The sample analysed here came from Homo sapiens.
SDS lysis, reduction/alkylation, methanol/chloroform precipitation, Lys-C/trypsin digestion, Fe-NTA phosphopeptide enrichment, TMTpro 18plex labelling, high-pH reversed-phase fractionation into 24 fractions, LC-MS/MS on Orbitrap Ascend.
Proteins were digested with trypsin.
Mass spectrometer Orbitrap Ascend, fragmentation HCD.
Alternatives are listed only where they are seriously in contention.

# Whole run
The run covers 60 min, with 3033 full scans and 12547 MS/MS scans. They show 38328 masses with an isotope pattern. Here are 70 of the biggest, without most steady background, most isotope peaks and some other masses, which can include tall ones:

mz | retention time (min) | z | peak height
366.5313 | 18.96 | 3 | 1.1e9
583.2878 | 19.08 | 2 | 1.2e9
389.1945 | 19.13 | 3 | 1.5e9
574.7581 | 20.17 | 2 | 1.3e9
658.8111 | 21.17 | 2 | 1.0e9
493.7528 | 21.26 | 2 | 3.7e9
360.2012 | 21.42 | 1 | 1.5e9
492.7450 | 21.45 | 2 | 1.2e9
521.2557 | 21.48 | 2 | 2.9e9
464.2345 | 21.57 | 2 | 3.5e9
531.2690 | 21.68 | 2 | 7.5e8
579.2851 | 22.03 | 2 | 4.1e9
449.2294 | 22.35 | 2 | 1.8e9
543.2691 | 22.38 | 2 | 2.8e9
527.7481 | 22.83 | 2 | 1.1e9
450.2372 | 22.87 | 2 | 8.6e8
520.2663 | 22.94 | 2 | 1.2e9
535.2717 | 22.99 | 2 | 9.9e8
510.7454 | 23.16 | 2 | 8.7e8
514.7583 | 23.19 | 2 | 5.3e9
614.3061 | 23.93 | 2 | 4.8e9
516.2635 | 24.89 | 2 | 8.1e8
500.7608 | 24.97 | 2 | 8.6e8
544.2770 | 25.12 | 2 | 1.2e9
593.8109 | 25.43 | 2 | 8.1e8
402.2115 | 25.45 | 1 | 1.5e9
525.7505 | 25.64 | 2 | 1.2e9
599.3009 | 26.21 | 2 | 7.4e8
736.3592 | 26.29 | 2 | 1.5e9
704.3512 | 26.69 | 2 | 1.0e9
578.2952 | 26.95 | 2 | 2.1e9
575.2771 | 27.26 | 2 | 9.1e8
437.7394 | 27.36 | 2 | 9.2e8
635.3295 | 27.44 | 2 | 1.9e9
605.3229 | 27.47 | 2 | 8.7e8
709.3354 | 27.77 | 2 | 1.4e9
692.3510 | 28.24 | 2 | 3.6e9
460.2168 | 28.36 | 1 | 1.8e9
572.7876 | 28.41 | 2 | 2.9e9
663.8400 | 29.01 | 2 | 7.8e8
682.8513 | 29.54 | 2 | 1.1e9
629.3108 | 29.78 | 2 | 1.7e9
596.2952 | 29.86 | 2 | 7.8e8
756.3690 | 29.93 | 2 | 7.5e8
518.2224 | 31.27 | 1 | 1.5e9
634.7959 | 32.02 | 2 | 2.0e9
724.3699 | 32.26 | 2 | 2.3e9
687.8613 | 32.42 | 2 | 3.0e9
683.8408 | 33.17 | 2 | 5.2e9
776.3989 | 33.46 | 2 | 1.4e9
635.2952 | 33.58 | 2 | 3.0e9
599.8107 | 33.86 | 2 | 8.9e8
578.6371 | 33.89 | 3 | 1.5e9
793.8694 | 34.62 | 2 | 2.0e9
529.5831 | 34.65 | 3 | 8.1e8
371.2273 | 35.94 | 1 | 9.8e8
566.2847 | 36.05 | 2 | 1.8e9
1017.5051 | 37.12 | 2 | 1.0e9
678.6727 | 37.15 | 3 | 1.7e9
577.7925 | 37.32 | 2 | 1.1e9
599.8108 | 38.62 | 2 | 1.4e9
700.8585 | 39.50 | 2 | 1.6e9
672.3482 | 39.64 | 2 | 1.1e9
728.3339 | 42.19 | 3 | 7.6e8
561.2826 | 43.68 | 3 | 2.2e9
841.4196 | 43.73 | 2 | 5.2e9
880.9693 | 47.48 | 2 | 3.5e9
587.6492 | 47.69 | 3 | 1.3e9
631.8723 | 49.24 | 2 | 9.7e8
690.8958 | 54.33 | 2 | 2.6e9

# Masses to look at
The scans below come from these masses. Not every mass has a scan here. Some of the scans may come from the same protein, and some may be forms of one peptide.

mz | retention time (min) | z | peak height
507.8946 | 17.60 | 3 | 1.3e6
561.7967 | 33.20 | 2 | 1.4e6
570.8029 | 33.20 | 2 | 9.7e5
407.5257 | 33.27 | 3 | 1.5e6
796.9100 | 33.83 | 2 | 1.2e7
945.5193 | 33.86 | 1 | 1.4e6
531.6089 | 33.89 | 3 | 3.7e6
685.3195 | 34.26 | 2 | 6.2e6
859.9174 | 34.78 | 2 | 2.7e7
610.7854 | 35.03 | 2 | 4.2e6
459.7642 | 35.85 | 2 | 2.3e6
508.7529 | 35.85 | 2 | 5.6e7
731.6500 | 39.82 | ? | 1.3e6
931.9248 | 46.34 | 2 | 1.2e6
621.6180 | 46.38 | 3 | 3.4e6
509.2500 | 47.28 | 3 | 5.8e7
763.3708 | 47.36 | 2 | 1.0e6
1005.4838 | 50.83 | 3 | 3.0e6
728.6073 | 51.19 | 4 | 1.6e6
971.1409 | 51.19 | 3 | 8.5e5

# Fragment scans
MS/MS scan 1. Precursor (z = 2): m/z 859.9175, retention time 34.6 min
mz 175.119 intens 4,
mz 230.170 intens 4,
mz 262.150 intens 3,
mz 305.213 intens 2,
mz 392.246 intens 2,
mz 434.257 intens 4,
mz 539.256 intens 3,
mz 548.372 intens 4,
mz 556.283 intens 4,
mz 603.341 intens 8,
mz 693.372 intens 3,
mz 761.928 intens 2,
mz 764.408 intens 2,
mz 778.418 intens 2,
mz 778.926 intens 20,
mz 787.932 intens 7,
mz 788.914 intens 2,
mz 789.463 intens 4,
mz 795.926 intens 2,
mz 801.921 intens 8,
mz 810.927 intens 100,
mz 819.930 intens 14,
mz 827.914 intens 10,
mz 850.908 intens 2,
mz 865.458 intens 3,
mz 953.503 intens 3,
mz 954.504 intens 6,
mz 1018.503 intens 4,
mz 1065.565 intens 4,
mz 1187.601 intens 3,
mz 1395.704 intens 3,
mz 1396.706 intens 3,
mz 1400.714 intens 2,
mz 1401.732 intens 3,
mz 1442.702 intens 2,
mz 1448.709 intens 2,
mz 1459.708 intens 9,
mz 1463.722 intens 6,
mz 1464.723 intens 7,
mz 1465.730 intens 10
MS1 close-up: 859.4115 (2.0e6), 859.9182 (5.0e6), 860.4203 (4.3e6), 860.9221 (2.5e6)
Explained peaks: 175.12 [y1 +R], 262.15 [y2 +S], 434.26 [b1 +(tmtpro)-E], 693.37 [b4 +TSA], 764.41 [b5 +A], 865.46 [b6 +T], 1065.57 [b8 +LS], 556.28 [y6-H3PO4], 1187.60 [y13-H3PO4], 810.93 [p-H3PO4++], 850.91 [p-H2O++], 305.21 [intact tag]
ID: (tmtpro)-ETSAATLSPGAS(ph)SR
P(correct): 80%
Other candidates: (tmtpro)-ETSAATLS(ph)PGASSR [10%]; (tmtpro)-ETSAATLSPGASS(ph)R [5%]
Too few site-determining ions to place the modification firmly.

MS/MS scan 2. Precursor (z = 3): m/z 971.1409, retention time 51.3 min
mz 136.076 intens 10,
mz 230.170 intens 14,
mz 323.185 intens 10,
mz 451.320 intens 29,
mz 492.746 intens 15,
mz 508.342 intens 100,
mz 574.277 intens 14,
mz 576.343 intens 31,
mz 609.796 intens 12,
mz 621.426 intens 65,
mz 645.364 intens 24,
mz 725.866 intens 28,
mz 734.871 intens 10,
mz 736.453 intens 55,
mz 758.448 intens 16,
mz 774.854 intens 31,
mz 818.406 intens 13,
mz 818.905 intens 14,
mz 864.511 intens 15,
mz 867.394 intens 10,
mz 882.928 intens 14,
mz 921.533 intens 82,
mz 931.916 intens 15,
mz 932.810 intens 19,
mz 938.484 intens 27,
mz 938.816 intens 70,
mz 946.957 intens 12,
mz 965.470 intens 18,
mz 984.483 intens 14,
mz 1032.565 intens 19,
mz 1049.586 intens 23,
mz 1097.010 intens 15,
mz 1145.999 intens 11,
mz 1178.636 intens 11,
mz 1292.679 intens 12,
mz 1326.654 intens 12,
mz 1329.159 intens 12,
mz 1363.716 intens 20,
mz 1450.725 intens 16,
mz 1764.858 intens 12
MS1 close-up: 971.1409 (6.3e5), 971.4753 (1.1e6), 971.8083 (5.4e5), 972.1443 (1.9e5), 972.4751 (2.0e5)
Explained peaks: 451.32 [y1 +K(tmtpro)], 508.34 [y2 +G], 621.43 [y3 +L], 736.45 [y4 +D], 864.51 [y5 +Q], 921.53 [y6 +G], 1049.59 [y7 +Q], 1178.64 [y8 +E], 1292.68 [y9 +N], 1363.72 [y10 +A], 1764.86 [y14], 576.34 [b2 +(tmtpro)-RD], 984.48 [b6], 492.75 [b6++], 574.28 [b7++ +Y], 609.80 [b8++ +A], 774.85 [b11++ +SQD], 867.39 [b13++ +AN], 931.92 [b14++ +E], 1146.00 [b18++], 1032.57 [y7-NH3], 645.36 [b3-H3PO4], 323.19 [b3-H3PO4++], 758.45 [b4-H3PO4], 1450.73 [b11-H3PO4], 725.87 [b11-H3PO4++], 818.41 [b13-H3PO4++], 946.96 [b15-H3PO4++], 1097.01 [b18-H3PO4++], 938.48 [p-H3PO4+++], 965.47 [p-NH3+++], 136.08 [imm. Y], 818.91 [b13-H3PO4++ isotope], 938.82 [p-H3PO4+++ isotope]
ID: (tmtpro)-RDS(ph)LGAYASQDANEQGQDLGK(tmtpro)
P(correct): 99%

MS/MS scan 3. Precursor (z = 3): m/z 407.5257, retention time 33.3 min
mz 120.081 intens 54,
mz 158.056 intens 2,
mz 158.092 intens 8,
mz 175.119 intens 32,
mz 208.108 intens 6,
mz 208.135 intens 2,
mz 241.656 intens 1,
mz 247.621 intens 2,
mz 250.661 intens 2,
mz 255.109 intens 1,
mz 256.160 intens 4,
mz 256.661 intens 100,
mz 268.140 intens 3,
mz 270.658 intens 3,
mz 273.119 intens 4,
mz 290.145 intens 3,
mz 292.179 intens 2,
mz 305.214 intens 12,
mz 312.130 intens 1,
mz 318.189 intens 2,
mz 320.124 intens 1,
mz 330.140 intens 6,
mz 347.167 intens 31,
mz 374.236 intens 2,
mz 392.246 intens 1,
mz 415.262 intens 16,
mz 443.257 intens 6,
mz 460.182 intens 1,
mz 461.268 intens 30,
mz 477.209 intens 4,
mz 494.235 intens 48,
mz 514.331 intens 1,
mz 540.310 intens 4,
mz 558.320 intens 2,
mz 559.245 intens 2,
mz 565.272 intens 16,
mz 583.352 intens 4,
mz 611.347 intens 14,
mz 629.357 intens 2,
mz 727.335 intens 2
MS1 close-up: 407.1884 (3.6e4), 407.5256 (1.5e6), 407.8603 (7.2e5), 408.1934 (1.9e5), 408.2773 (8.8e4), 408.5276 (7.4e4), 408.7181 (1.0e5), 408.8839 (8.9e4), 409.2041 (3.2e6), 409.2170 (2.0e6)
Explained peaks: 175.12 [y1 +R], 290.15 [y2 +D], 347.17 [y3 +G], 494.24 [y4 +F], 247.62 [y4++], 565.27 [y5 +A], 392.25 [b1 +(tmtpro)-S], 559.25 [b2 +S(ph)], 727.34 [b4 +PA], 158.09 [y1-NH3], 273.12 [y2-NH3], 330.14 [y3-NH3], 477.21 [y4-NH3], 461.27 [b2-H3PO4], 558.32 [b3-H3PO4], 629.36 [b4-H3PO4], 320.12 [internal FGD], 120.08 [imm. F], 305.21 [intact tag]
ID: (tmtpro)-SS(ph)PAFGDR
P(correct): 95%

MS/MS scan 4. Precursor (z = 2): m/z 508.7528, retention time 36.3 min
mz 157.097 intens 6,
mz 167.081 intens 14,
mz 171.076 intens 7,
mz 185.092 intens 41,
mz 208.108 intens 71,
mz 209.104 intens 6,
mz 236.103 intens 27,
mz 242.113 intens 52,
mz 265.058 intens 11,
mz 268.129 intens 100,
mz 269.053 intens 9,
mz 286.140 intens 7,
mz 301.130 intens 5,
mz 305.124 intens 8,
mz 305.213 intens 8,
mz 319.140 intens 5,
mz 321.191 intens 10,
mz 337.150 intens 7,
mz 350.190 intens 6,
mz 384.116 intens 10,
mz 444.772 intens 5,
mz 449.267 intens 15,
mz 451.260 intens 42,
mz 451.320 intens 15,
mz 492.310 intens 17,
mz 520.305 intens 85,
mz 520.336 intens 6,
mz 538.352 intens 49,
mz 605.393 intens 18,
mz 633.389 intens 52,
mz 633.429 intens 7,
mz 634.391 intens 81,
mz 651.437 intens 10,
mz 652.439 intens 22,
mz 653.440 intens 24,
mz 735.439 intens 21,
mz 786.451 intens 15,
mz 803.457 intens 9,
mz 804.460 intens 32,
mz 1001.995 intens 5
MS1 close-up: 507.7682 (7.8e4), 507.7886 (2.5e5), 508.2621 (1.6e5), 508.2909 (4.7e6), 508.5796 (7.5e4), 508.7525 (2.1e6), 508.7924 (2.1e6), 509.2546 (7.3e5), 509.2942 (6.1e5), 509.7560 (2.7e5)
Explained peaks: 384.12 [y3 +TS(ph)P], 449.27 [b2 +(tmtpro)-SG], 520.31 [b3 +A], 633.39 [b4 +I], 185.09 [y2-H3PO4], 265.06 [y2-H2O], 286.14 [y3-H3PO4], 803.46 [b6-H3PO4], 492.31 [a3], 605.39 [a4], 305.21 [intact tag]
ID: (tmtpro)-SGAITS(ph)P
P(correct): 95%

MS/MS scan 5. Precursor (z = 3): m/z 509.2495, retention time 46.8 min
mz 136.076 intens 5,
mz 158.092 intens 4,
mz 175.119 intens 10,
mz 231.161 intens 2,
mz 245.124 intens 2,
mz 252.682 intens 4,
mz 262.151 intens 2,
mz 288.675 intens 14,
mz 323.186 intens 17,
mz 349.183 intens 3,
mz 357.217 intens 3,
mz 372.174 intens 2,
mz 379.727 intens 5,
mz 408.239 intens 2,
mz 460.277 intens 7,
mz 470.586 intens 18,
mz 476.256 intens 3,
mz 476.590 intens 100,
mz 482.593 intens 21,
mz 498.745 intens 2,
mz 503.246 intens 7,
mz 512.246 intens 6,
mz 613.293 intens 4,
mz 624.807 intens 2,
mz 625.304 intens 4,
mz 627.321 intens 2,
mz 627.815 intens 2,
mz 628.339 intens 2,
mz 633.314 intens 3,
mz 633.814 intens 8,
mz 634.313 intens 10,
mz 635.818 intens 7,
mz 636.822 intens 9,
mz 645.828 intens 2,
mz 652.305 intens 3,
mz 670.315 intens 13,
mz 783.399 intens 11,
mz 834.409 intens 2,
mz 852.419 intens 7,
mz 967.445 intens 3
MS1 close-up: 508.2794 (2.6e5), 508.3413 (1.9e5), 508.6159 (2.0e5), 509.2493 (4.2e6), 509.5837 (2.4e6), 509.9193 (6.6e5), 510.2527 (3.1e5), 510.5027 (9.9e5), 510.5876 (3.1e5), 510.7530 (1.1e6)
Explained peaks: 175.12 [y1 +R], 262.15 [y2 +S], 349.18 [y3 +S], 512.25 [y4 +Y], 613.29 [y5 +T], 670.32 [y6 +G], 783.40 [y7 +L], 231.16 [b1++ +(tmtpro)-R], 288.68 [b2++ +D], 372.17 [b3++ +S(ph)], 158.09 [y1-NH3], 245.12 [y2-NH3], 652.31 [y6-H2O], 852.42 [y8-H3PO4], 967.45 [y9-H3PO4], 323.19 [b3-H3PO4++], 379.73 [b4-H3PO4++], 408.24 [b5-H3PO4++], 498.75 [b6-H2O++], 627.32 [b9-H3PO4++], 476.59 [p-H3PO4+++], 503.25 [p-H2O+++], 136.08 [imm. Y]
ID: (tmtpro)-RDS(ph)LGTYSSR
P(correct): 99%

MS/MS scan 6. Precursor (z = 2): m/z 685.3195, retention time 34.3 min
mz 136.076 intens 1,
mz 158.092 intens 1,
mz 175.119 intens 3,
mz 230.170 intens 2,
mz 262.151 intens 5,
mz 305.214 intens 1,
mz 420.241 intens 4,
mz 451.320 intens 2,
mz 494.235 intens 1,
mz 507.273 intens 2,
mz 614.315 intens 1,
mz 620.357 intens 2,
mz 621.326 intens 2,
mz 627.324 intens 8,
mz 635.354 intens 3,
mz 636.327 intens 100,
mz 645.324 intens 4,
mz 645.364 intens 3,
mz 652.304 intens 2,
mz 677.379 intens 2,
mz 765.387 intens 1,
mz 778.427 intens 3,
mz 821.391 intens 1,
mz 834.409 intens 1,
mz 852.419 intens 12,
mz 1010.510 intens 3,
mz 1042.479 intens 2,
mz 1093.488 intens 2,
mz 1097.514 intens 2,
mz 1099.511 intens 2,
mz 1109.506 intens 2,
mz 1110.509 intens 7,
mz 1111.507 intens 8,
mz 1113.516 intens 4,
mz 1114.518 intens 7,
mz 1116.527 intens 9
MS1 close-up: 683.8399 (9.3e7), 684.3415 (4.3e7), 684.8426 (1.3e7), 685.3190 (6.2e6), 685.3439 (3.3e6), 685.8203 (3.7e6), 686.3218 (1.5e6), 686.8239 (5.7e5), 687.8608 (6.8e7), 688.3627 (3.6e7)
Explained peaks: 175.12 [y1 +R], 262.15 [y2 +S], 420.24 [b1 +(tmtpro)-D], 507.27 [b2 +S], 620.36 [b3 +L], 677.38 [b4 +G], 778.43 [b5 +T], 158.09 [y1-NH3], 494.24 [y4-H3PO4], 652.30 [y6-H3PO4], 765.39 [y7-H3PO4], 852.42 [y8-H3PO4], 1010.51 [b7-H3PO4], 636.33 [p-H3PO4++], 136.08 [imm. Y], 305.21 [intact tag]
ID: (tmtpro)-DSLGTYS(ph)SR
P(correct): 98%

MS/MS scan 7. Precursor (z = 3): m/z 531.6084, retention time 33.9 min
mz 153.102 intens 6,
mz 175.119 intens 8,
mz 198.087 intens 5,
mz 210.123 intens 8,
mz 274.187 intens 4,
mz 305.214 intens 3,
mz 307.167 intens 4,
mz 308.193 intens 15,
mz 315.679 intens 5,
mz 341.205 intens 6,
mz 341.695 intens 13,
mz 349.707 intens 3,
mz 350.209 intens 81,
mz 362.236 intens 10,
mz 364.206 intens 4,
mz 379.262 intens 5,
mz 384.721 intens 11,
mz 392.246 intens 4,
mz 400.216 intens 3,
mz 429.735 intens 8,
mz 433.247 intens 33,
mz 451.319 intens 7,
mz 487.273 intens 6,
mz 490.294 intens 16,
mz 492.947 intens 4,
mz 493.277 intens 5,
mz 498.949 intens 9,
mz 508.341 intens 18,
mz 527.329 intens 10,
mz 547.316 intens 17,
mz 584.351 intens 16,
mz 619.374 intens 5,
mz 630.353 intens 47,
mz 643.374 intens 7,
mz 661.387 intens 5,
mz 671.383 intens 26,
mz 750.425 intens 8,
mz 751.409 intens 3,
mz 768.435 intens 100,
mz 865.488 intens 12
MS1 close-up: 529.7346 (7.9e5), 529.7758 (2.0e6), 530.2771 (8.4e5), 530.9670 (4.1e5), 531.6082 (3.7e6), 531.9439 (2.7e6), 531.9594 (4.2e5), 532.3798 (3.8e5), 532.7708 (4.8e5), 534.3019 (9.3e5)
Explained peaks: 175.12 [y1 +R], 274.19 [y2 +V], 527.33 [y5 +PGV], 584.35 [y6 +G], 671.38 [y7 +S], 768.44 [y8 +P], 384.72 [y8++], 865.49 [y9 +P], 433.25 [y9++], 362.24 [b1 +(tmtpro)-G], 490.29 [b2 +Q], 547.32 [b3 +G], 750.43 [y8-H2O], 751.41 [y8-NH3], 630.35 [b4-H3PO4], 498.95 [p-H3PO4+++], 305.21 [intact tag]
ID: (tmtpro)-GQGT(ph)PPSGPGVVR
P(correct): 99%

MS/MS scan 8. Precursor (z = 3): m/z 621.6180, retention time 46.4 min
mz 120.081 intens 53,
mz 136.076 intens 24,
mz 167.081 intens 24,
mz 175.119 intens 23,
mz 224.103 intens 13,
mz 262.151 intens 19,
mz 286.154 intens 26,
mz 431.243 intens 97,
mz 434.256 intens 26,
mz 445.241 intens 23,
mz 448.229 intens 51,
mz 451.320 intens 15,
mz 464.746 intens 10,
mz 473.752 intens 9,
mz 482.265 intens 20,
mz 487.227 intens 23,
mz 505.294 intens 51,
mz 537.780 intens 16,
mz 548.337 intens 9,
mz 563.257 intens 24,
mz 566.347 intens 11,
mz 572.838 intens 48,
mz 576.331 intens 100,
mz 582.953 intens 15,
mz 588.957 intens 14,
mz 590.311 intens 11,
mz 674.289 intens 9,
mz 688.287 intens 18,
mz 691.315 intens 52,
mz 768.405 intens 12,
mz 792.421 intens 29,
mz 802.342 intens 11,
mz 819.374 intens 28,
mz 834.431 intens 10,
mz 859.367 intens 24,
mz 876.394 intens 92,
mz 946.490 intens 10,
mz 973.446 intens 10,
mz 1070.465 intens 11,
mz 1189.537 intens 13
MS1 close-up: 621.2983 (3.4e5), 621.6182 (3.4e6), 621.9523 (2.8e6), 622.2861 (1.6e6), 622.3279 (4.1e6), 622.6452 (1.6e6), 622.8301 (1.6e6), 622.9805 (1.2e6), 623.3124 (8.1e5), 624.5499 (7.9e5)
Explained peaks: 175.12 [y1 +R], 262.15 [y2 +S], 448.23 [y3 +W], 563.26 [y4 +D], 691.32 [y5 +Q], 819.37 [y6 +Q], 876.39 [y7 +G], 973.45 [y8 +P], 487.23 [y8++], 434.26 [b1 +(tmtpro)-E], 505.29 [b2 +A], 576.33 [b3 +A], 674.29 [y5-NH3], 802.34 [y6-NH3], 859.37 [y7-NH3], 1189.54 [y10-H3PO4], 792.42 [b5-H3PO4], 946.49 [b7-H3PO4], 548.34 [a3], 588.96 [p-H3PO4+++], 120.08 [imm. F]
ID: (tmtpro)-EAAFS(ph)PGQQDWSR
P(correct): 99%

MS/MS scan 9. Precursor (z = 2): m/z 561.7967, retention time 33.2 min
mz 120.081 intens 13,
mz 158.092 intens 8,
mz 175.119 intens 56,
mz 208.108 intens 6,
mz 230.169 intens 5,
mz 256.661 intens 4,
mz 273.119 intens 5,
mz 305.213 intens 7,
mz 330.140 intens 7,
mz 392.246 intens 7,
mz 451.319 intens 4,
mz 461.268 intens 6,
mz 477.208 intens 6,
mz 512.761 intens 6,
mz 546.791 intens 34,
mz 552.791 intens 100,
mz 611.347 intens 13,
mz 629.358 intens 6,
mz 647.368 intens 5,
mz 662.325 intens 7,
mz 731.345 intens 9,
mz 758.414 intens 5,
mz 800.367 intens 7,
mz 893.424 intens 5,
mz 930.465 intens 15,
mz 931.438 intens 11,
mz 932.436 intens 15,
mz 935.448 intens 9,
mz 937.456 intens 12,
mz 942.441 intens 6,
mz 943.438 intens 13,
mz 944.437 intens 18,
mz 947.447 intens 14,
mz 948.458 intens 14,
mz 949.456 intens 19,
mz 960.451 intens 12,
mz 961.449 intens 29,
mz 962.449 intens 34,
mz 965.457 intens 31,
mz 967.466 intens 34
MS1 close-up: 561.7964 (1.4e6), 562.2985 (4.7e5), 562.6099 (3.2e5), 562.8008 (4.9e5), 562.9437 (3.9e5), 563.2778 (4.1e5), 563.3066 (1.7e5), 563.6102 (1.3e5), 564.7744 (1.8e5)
Against scan 3, the neutral mass is about 97.98 Da lighter. The peaks in common include that scan's b1 and y1. Moved by the same mass: scan 3's b2 to 461.27, b4 to 629.36.
Explained peaks: 175.12 [y1 +R], 662.33 [y6], 731.35 [y7 +S(-h2o)], 392.25 [b1 +(tmtpro)-S], 461.27 [b2 +S(-h2o)], 629.36 [b4 +PA], 158.09 [y1-NH3], 273.12 [y2-NH3], 330.14 [y3-NH3], 477.21 [y4-NH3], 611.35 [b4-H2O], 758.41 [b5-H2O], 930.47 [b7-H2O], 552.79 [p-H2O++], 120.08 [imm. F], 305.21 [intact tag]
ID: (tmtpro)-SS(-h2o)PAFGDR
P(correct): 90%

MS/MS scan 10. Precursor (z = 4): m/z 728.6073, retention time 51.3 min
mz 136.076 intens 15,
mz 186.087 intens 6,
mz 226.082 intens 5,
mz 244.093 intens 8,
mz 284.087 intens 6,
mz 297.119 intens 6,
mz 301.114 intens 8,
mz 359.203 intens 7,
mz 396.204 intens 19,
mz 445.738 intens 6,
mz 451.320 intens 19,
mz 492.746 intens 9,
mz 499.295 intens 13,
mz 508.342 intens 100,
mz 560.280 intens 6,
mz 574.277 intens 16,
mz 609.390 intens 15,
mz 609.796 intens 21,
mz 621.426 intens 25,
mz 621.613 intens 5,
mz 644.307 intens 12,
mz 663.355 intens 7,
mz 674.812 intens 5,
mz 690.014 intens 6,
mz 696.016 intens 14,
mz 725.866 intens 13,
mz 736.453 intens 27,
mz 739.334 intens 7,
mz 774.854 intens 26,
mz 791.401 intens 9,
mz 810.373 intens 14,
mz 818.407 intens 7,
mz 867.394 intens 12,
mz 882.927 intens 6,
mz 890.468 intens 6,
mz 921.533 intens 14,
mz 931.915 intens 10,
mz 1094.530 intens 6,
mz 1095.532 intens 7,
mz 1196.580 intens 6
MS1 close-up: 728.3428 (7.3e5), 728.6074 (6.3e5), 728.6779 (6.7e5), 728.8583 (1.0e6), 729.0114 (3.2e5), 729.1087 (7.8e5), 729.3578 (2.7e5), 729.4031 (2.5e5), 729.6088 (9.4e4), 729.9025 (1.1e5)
Same neutral mass as scan 2, at another charge and at about the same time. The peaks in common include that scan's b11++, b13++, b14++, y1, y2, y3, y4 and y6.
Explained peaks: 451.32 [y1 +K(tmtpro)], 508.34 [y2 +G], 621.43 [y3 +L], 736.45 [y4 +D], 921.53 [y6 +GQ], 492.75 [b6++], 574.28 [b7++ +Y], 609.80 [b8++ +A], 774.85 [b11++ +SQD], 810.37 [b12++ +A], 867.39 [b13++ +N], 931.92 [b14++ +E], 644.31 [b9-H2O++], 725.87 [b11-H3PO4++], 818.41 [b13-H3PO4++], 186.09 [internal AN], 244.09 [internal QD], 301.11 [internal DAN], 136.08 [imm. Y]
ID: (tmtpro)-RDS(ph)LGAYASQDANEQGQDLGK(tmtpro)
P(correct): 90%
Other candidates: (tmtpro)-RDSLGAYAS(ph)QDANEQGQDLGK(tmtpro) [10%]
Too few site-determining ions to place the modification firmly.

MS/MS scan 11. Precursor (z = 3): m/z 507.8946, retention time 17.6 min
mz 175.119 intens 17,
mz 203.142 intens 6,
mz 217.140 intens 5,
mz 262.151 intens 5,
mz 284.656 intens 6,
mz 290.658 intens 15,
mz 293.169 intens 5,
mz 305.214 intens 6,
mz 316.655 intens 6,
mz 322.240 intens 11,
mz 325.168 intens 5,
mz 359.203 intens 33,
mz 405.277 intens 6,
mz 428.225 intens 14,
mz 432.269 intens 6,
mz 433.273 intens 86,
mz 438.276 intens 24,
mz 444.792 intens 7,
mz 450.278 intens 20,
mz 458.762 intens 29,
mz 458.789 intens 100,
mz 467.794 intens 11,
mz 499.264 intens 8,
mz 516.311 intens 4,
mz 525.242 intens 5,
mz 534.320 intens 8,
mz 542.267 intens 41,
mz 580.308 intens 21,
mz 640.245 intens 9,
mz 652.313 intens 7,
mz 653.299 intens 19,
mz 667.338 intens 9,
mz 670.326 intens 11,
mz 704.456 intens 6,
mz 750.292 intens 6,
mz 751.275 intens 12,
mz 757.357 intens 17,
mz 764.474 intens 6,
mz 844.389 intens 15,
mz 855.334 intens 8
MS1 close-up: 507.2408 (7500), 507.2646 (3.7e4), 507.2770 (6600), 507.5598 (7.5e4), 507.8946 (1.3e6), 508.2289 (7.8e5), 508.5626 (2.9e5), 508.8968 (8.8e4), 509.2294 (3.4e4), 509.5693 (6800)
Explained peaks: 175.12 [y1 +R], 262.15 [y2 +S], 359.20 [y3 +P], 640.25 [y5 +NS(ph)], 855.33 [y7 +SQ], 433.27 [b1 +(tmtpro)-Q], 580.31 [b2 +M(ox)], 667.34 [b3 +S], 428.23 [y4-H3PO4], 542.27 [y5-H3PO4], 670.33 [y6-H3PO4], 750.29 [y6-H2O], 751.28 [y6-NH3], 757.36 [y7-H3PO4], 844.39 [y8-H3PO4], 516.31 [b2-CH4SO], 405.28 [a1], 305.21 [intact tag]
ID: (tmtpro)-QM(ox)SSQNS(ph)PSR
P(correct): 98%

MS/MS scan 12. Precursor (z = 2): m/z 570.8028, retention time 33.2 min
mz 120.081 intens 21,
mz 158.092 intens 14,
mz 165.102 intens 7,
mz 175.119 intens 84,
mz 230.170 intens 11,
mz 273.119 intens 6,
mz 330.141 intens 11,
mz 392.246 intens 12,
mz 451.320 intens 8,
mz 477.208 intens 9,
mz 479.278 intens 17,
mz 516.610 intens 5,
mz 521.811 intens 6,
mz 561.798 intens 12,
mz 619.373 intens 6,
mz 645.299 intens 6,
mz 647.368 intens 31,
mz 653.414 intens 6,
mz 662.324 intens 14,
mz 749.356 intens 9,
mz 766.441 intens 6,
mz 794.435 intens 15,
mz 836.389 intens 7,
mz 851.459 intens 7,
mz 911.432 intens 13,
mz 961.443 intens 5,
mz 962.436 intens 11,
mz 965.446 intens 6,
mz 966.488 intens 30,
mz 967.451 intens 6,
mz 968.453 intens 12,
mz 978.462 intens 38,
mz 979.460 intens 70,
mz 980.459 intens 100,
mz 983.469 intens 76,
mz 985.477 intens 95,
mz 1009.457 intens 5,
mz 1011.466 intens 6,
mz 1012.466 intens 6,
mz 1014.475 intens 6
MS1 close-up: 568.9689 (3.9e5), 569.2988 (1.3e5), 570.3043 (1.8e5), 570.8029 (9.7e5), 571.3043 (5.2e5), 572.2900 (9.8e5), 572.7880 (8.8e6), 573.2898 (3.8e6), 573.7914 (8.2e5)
Relative to scan 9, the neutral mass is about 18.01 Da heavier. Shared peaks include that scan's b1, y1 and y6. Shifted by that mass: that scan's b2 to 479.28, b4 to 647.37, y7 to 749.36.
Explained peaks: 175.12 [y1 +R], 662.32 [y6], 749.36 [y7 +S], 392.25 [b1 +(tmtpro)-S], 479.28 [b2 +S], 647.37 [b4 +PA], 794.44 [b5 +F], 851.46 [b6 +G], 966.49 [b7 +D], 158.09 [y1-NH3], 273.12 [y2-NH3], 330.14 [y3-NH3], 477.21 [y4-NH3], 645.30 [y6-NH3], 619.37 [a4], 766.44 [a5], 561.80 [p-H2O++], 120.08 [imm. F]
ID: (tmtpro)-SSPAFGDR
P(correct): 99%

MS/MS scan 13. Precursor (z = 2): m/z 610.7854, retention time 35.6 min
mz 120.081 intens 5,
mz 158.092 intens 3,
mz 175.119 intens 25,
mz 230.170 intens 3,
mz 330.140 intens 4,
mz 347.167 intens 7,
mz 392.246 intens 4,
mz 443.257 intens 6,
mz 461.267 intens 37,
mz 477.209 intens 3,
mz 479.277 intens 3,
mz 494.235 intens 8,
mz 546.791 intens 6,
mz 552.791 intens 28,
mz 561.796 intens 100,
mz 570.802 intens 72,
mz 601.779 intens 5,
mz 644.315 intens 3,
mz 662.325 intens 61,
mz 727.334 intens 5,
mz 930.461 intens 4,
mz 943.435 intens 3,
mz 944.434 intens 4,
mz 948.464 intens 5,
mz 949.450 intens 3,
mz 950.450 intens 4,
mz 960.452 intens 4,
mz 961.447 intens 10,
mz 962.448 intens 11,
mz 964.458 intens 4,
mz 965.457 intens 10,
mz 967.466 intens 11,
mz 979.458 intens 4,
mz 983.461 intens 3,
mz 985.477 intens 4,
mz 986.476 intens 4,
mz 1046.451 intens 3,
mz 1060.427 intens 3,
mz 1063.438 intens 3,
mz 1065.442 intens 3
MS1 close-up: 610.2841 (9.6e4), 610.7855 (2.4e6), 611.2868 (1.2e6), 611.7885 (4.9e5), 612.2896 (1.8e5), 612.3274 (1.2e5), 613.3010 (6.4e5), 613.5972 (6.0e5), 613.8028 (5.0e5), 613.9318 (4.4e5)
Same neutral mass as scan 3, in a different charge state, but 2 min later. Recurring here: scan 3's b1, b4, y1, y3 and y4.
Explained peaks: 175.12 [y1 +R], 347.17 [y3 +GD], 494.24 [y4 +F], 662.33 [y6 +PA], 392.25 [b1 +(tmtpro)-S], 727.33 [b4 +S(ph)PA], 1046.45 [b7 +FGD], 158.09 [y1-NH3], 330.14 [y3-NH3], 477.21 [y4-NH3], 644.32 [y6-H2O], 461.27 [b2-H3PO4], 561.80 [p-H3PO4++], 601.78 [p-H2O++], 120.08 [imm. F]
ID: (tmtpro)-SS(ph)PAFGDR
P(correct): 99%

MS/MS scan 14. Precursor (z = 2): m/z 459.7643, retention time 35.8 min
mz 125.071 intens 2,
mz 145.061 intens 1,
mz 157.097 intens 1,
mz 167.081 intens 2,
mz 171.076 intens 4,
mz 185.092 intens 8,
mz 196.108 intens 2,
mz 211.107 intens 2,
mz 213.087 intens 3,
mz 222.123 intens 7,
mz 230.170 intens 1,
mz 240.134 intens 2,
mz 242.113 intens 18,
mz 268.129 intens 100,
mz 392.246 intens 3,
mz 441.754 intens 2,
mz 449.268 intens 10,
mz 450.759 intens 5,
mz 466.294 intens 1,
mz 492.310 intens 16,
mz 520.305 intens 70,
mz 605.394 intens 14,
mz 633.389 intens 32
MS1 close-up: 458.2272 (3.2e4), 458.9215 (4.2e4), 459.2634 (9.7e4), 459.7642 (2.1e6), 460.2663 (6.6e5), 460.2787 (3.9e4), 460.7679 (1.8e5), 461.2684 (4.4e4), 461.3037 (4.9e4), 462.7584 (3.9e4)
Compared with scan 4, the neutral mass is about 97.98 Da lighter. Recurring here: that scan's b2, b3 and b4.
Explained peaks: 185.09 [y2 +S(-h2o)P], 392.25 [b1 +(tmtpro)-S], 449.27 [b2 +G], 520.31 [b3 +A], 633.39 [b4 +I], 167.08 [y2-H2O], 268.13 [y3-H2O], 492.31 [a3], 605.39 [a4], 450.76 [p-H2O++], 171.08 [internal TS(-h2o)]
ID: (tmtpro)-SGAITS(-h2o)P
P(correct): 85%

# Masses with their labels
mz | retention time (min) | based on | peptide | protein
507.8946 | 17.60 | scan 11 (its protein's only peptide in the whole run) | (tmtpro)-QM(ox)SSQNS(ph)PSR | NCOA1 (rests on one peptide)
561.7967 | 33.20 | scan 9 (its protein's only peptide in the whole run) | (tmtpro)-SS(-h2o)PAFGDR | ALAD (rests on one peptide)
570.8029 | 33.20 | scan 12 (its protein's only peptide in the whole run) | (tmtpro)-SSPAFGDR | ALAD (rests on one peptide)
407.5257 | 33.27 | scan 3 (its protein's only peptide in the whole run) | (tmtpro)-SS(ph)PAFGDR | ALAD (rests on one peptide)
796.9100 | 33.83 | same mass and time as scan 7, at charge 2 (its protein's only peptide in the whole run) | (tmtpro)-GQGT(ph)PPSGPGVVR | KMT2B (rests on one peptide)
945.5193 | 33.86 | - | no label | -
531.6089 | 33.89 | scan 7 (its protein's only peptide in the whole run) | (tmtpro)-GQGT(ph)PPSGPGVVR | KMT2B (rests on one peptide)
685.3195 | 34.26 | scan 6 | (tmtpro)-DSLGTYS(ph)SR | TNKS1BP1
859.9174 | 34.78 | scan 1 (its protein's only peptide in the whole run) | (tmtpro)-ETSAATLSPGAS(ph)SR (site uncertain) | TEX264 (rests on one peptide)
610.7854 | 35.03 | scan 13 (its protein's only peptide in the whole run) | (tmtpro)-SS(ph)PAFGDR | ALAD (rests on one peptide)
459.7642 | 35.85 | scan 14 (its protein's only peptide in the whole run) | (tmtpro)-SGAITS(-h2o)P | FAM76A (rests on one peptide)
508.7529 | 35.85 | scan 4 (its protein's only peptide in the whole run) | (tmtpro)-SGAITS(ph)P | FAM76A (rests on one peptide)
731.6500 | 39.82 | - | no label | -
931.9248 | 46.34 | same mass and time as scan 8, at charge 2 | (tmtpro)-EAAFS(ph)PGQQDWSR | TNKS1BP1
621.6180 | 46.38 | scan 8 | (tmtpro)-EAAFS(ph)PGQQDWSR | TNKS1BP1
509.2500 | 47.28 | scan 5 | (tmtpro)-RDS(ph)LGTYSSR | TNKS1BP1
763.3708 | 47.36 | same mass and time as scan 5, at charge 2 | (tmtpro)-RDS(ph)LGTYSSR | TNKS1BP1
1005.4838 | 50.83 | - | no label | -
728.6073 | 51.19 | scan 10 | (tmtpro)-RDS(ph)LGAYASQDANEQGQDLGK(tmtpro) (site uncertain) | TNKS1BP1
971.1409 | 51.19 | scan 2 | (tmtpro)-RDS(ph)LGAYASQDANEQGQDLGK(tmtpro) | TNKS1BP1

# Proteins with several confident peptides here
- Scans 2, 5, 6, 8 and 10: 4 peptides of 182 kDa tankyrase-1-binding protein (TNKS1BP1, Q9C0C2). These scans cover residues 870-879, 891-911 and 1099-1111 of its 1729 residues.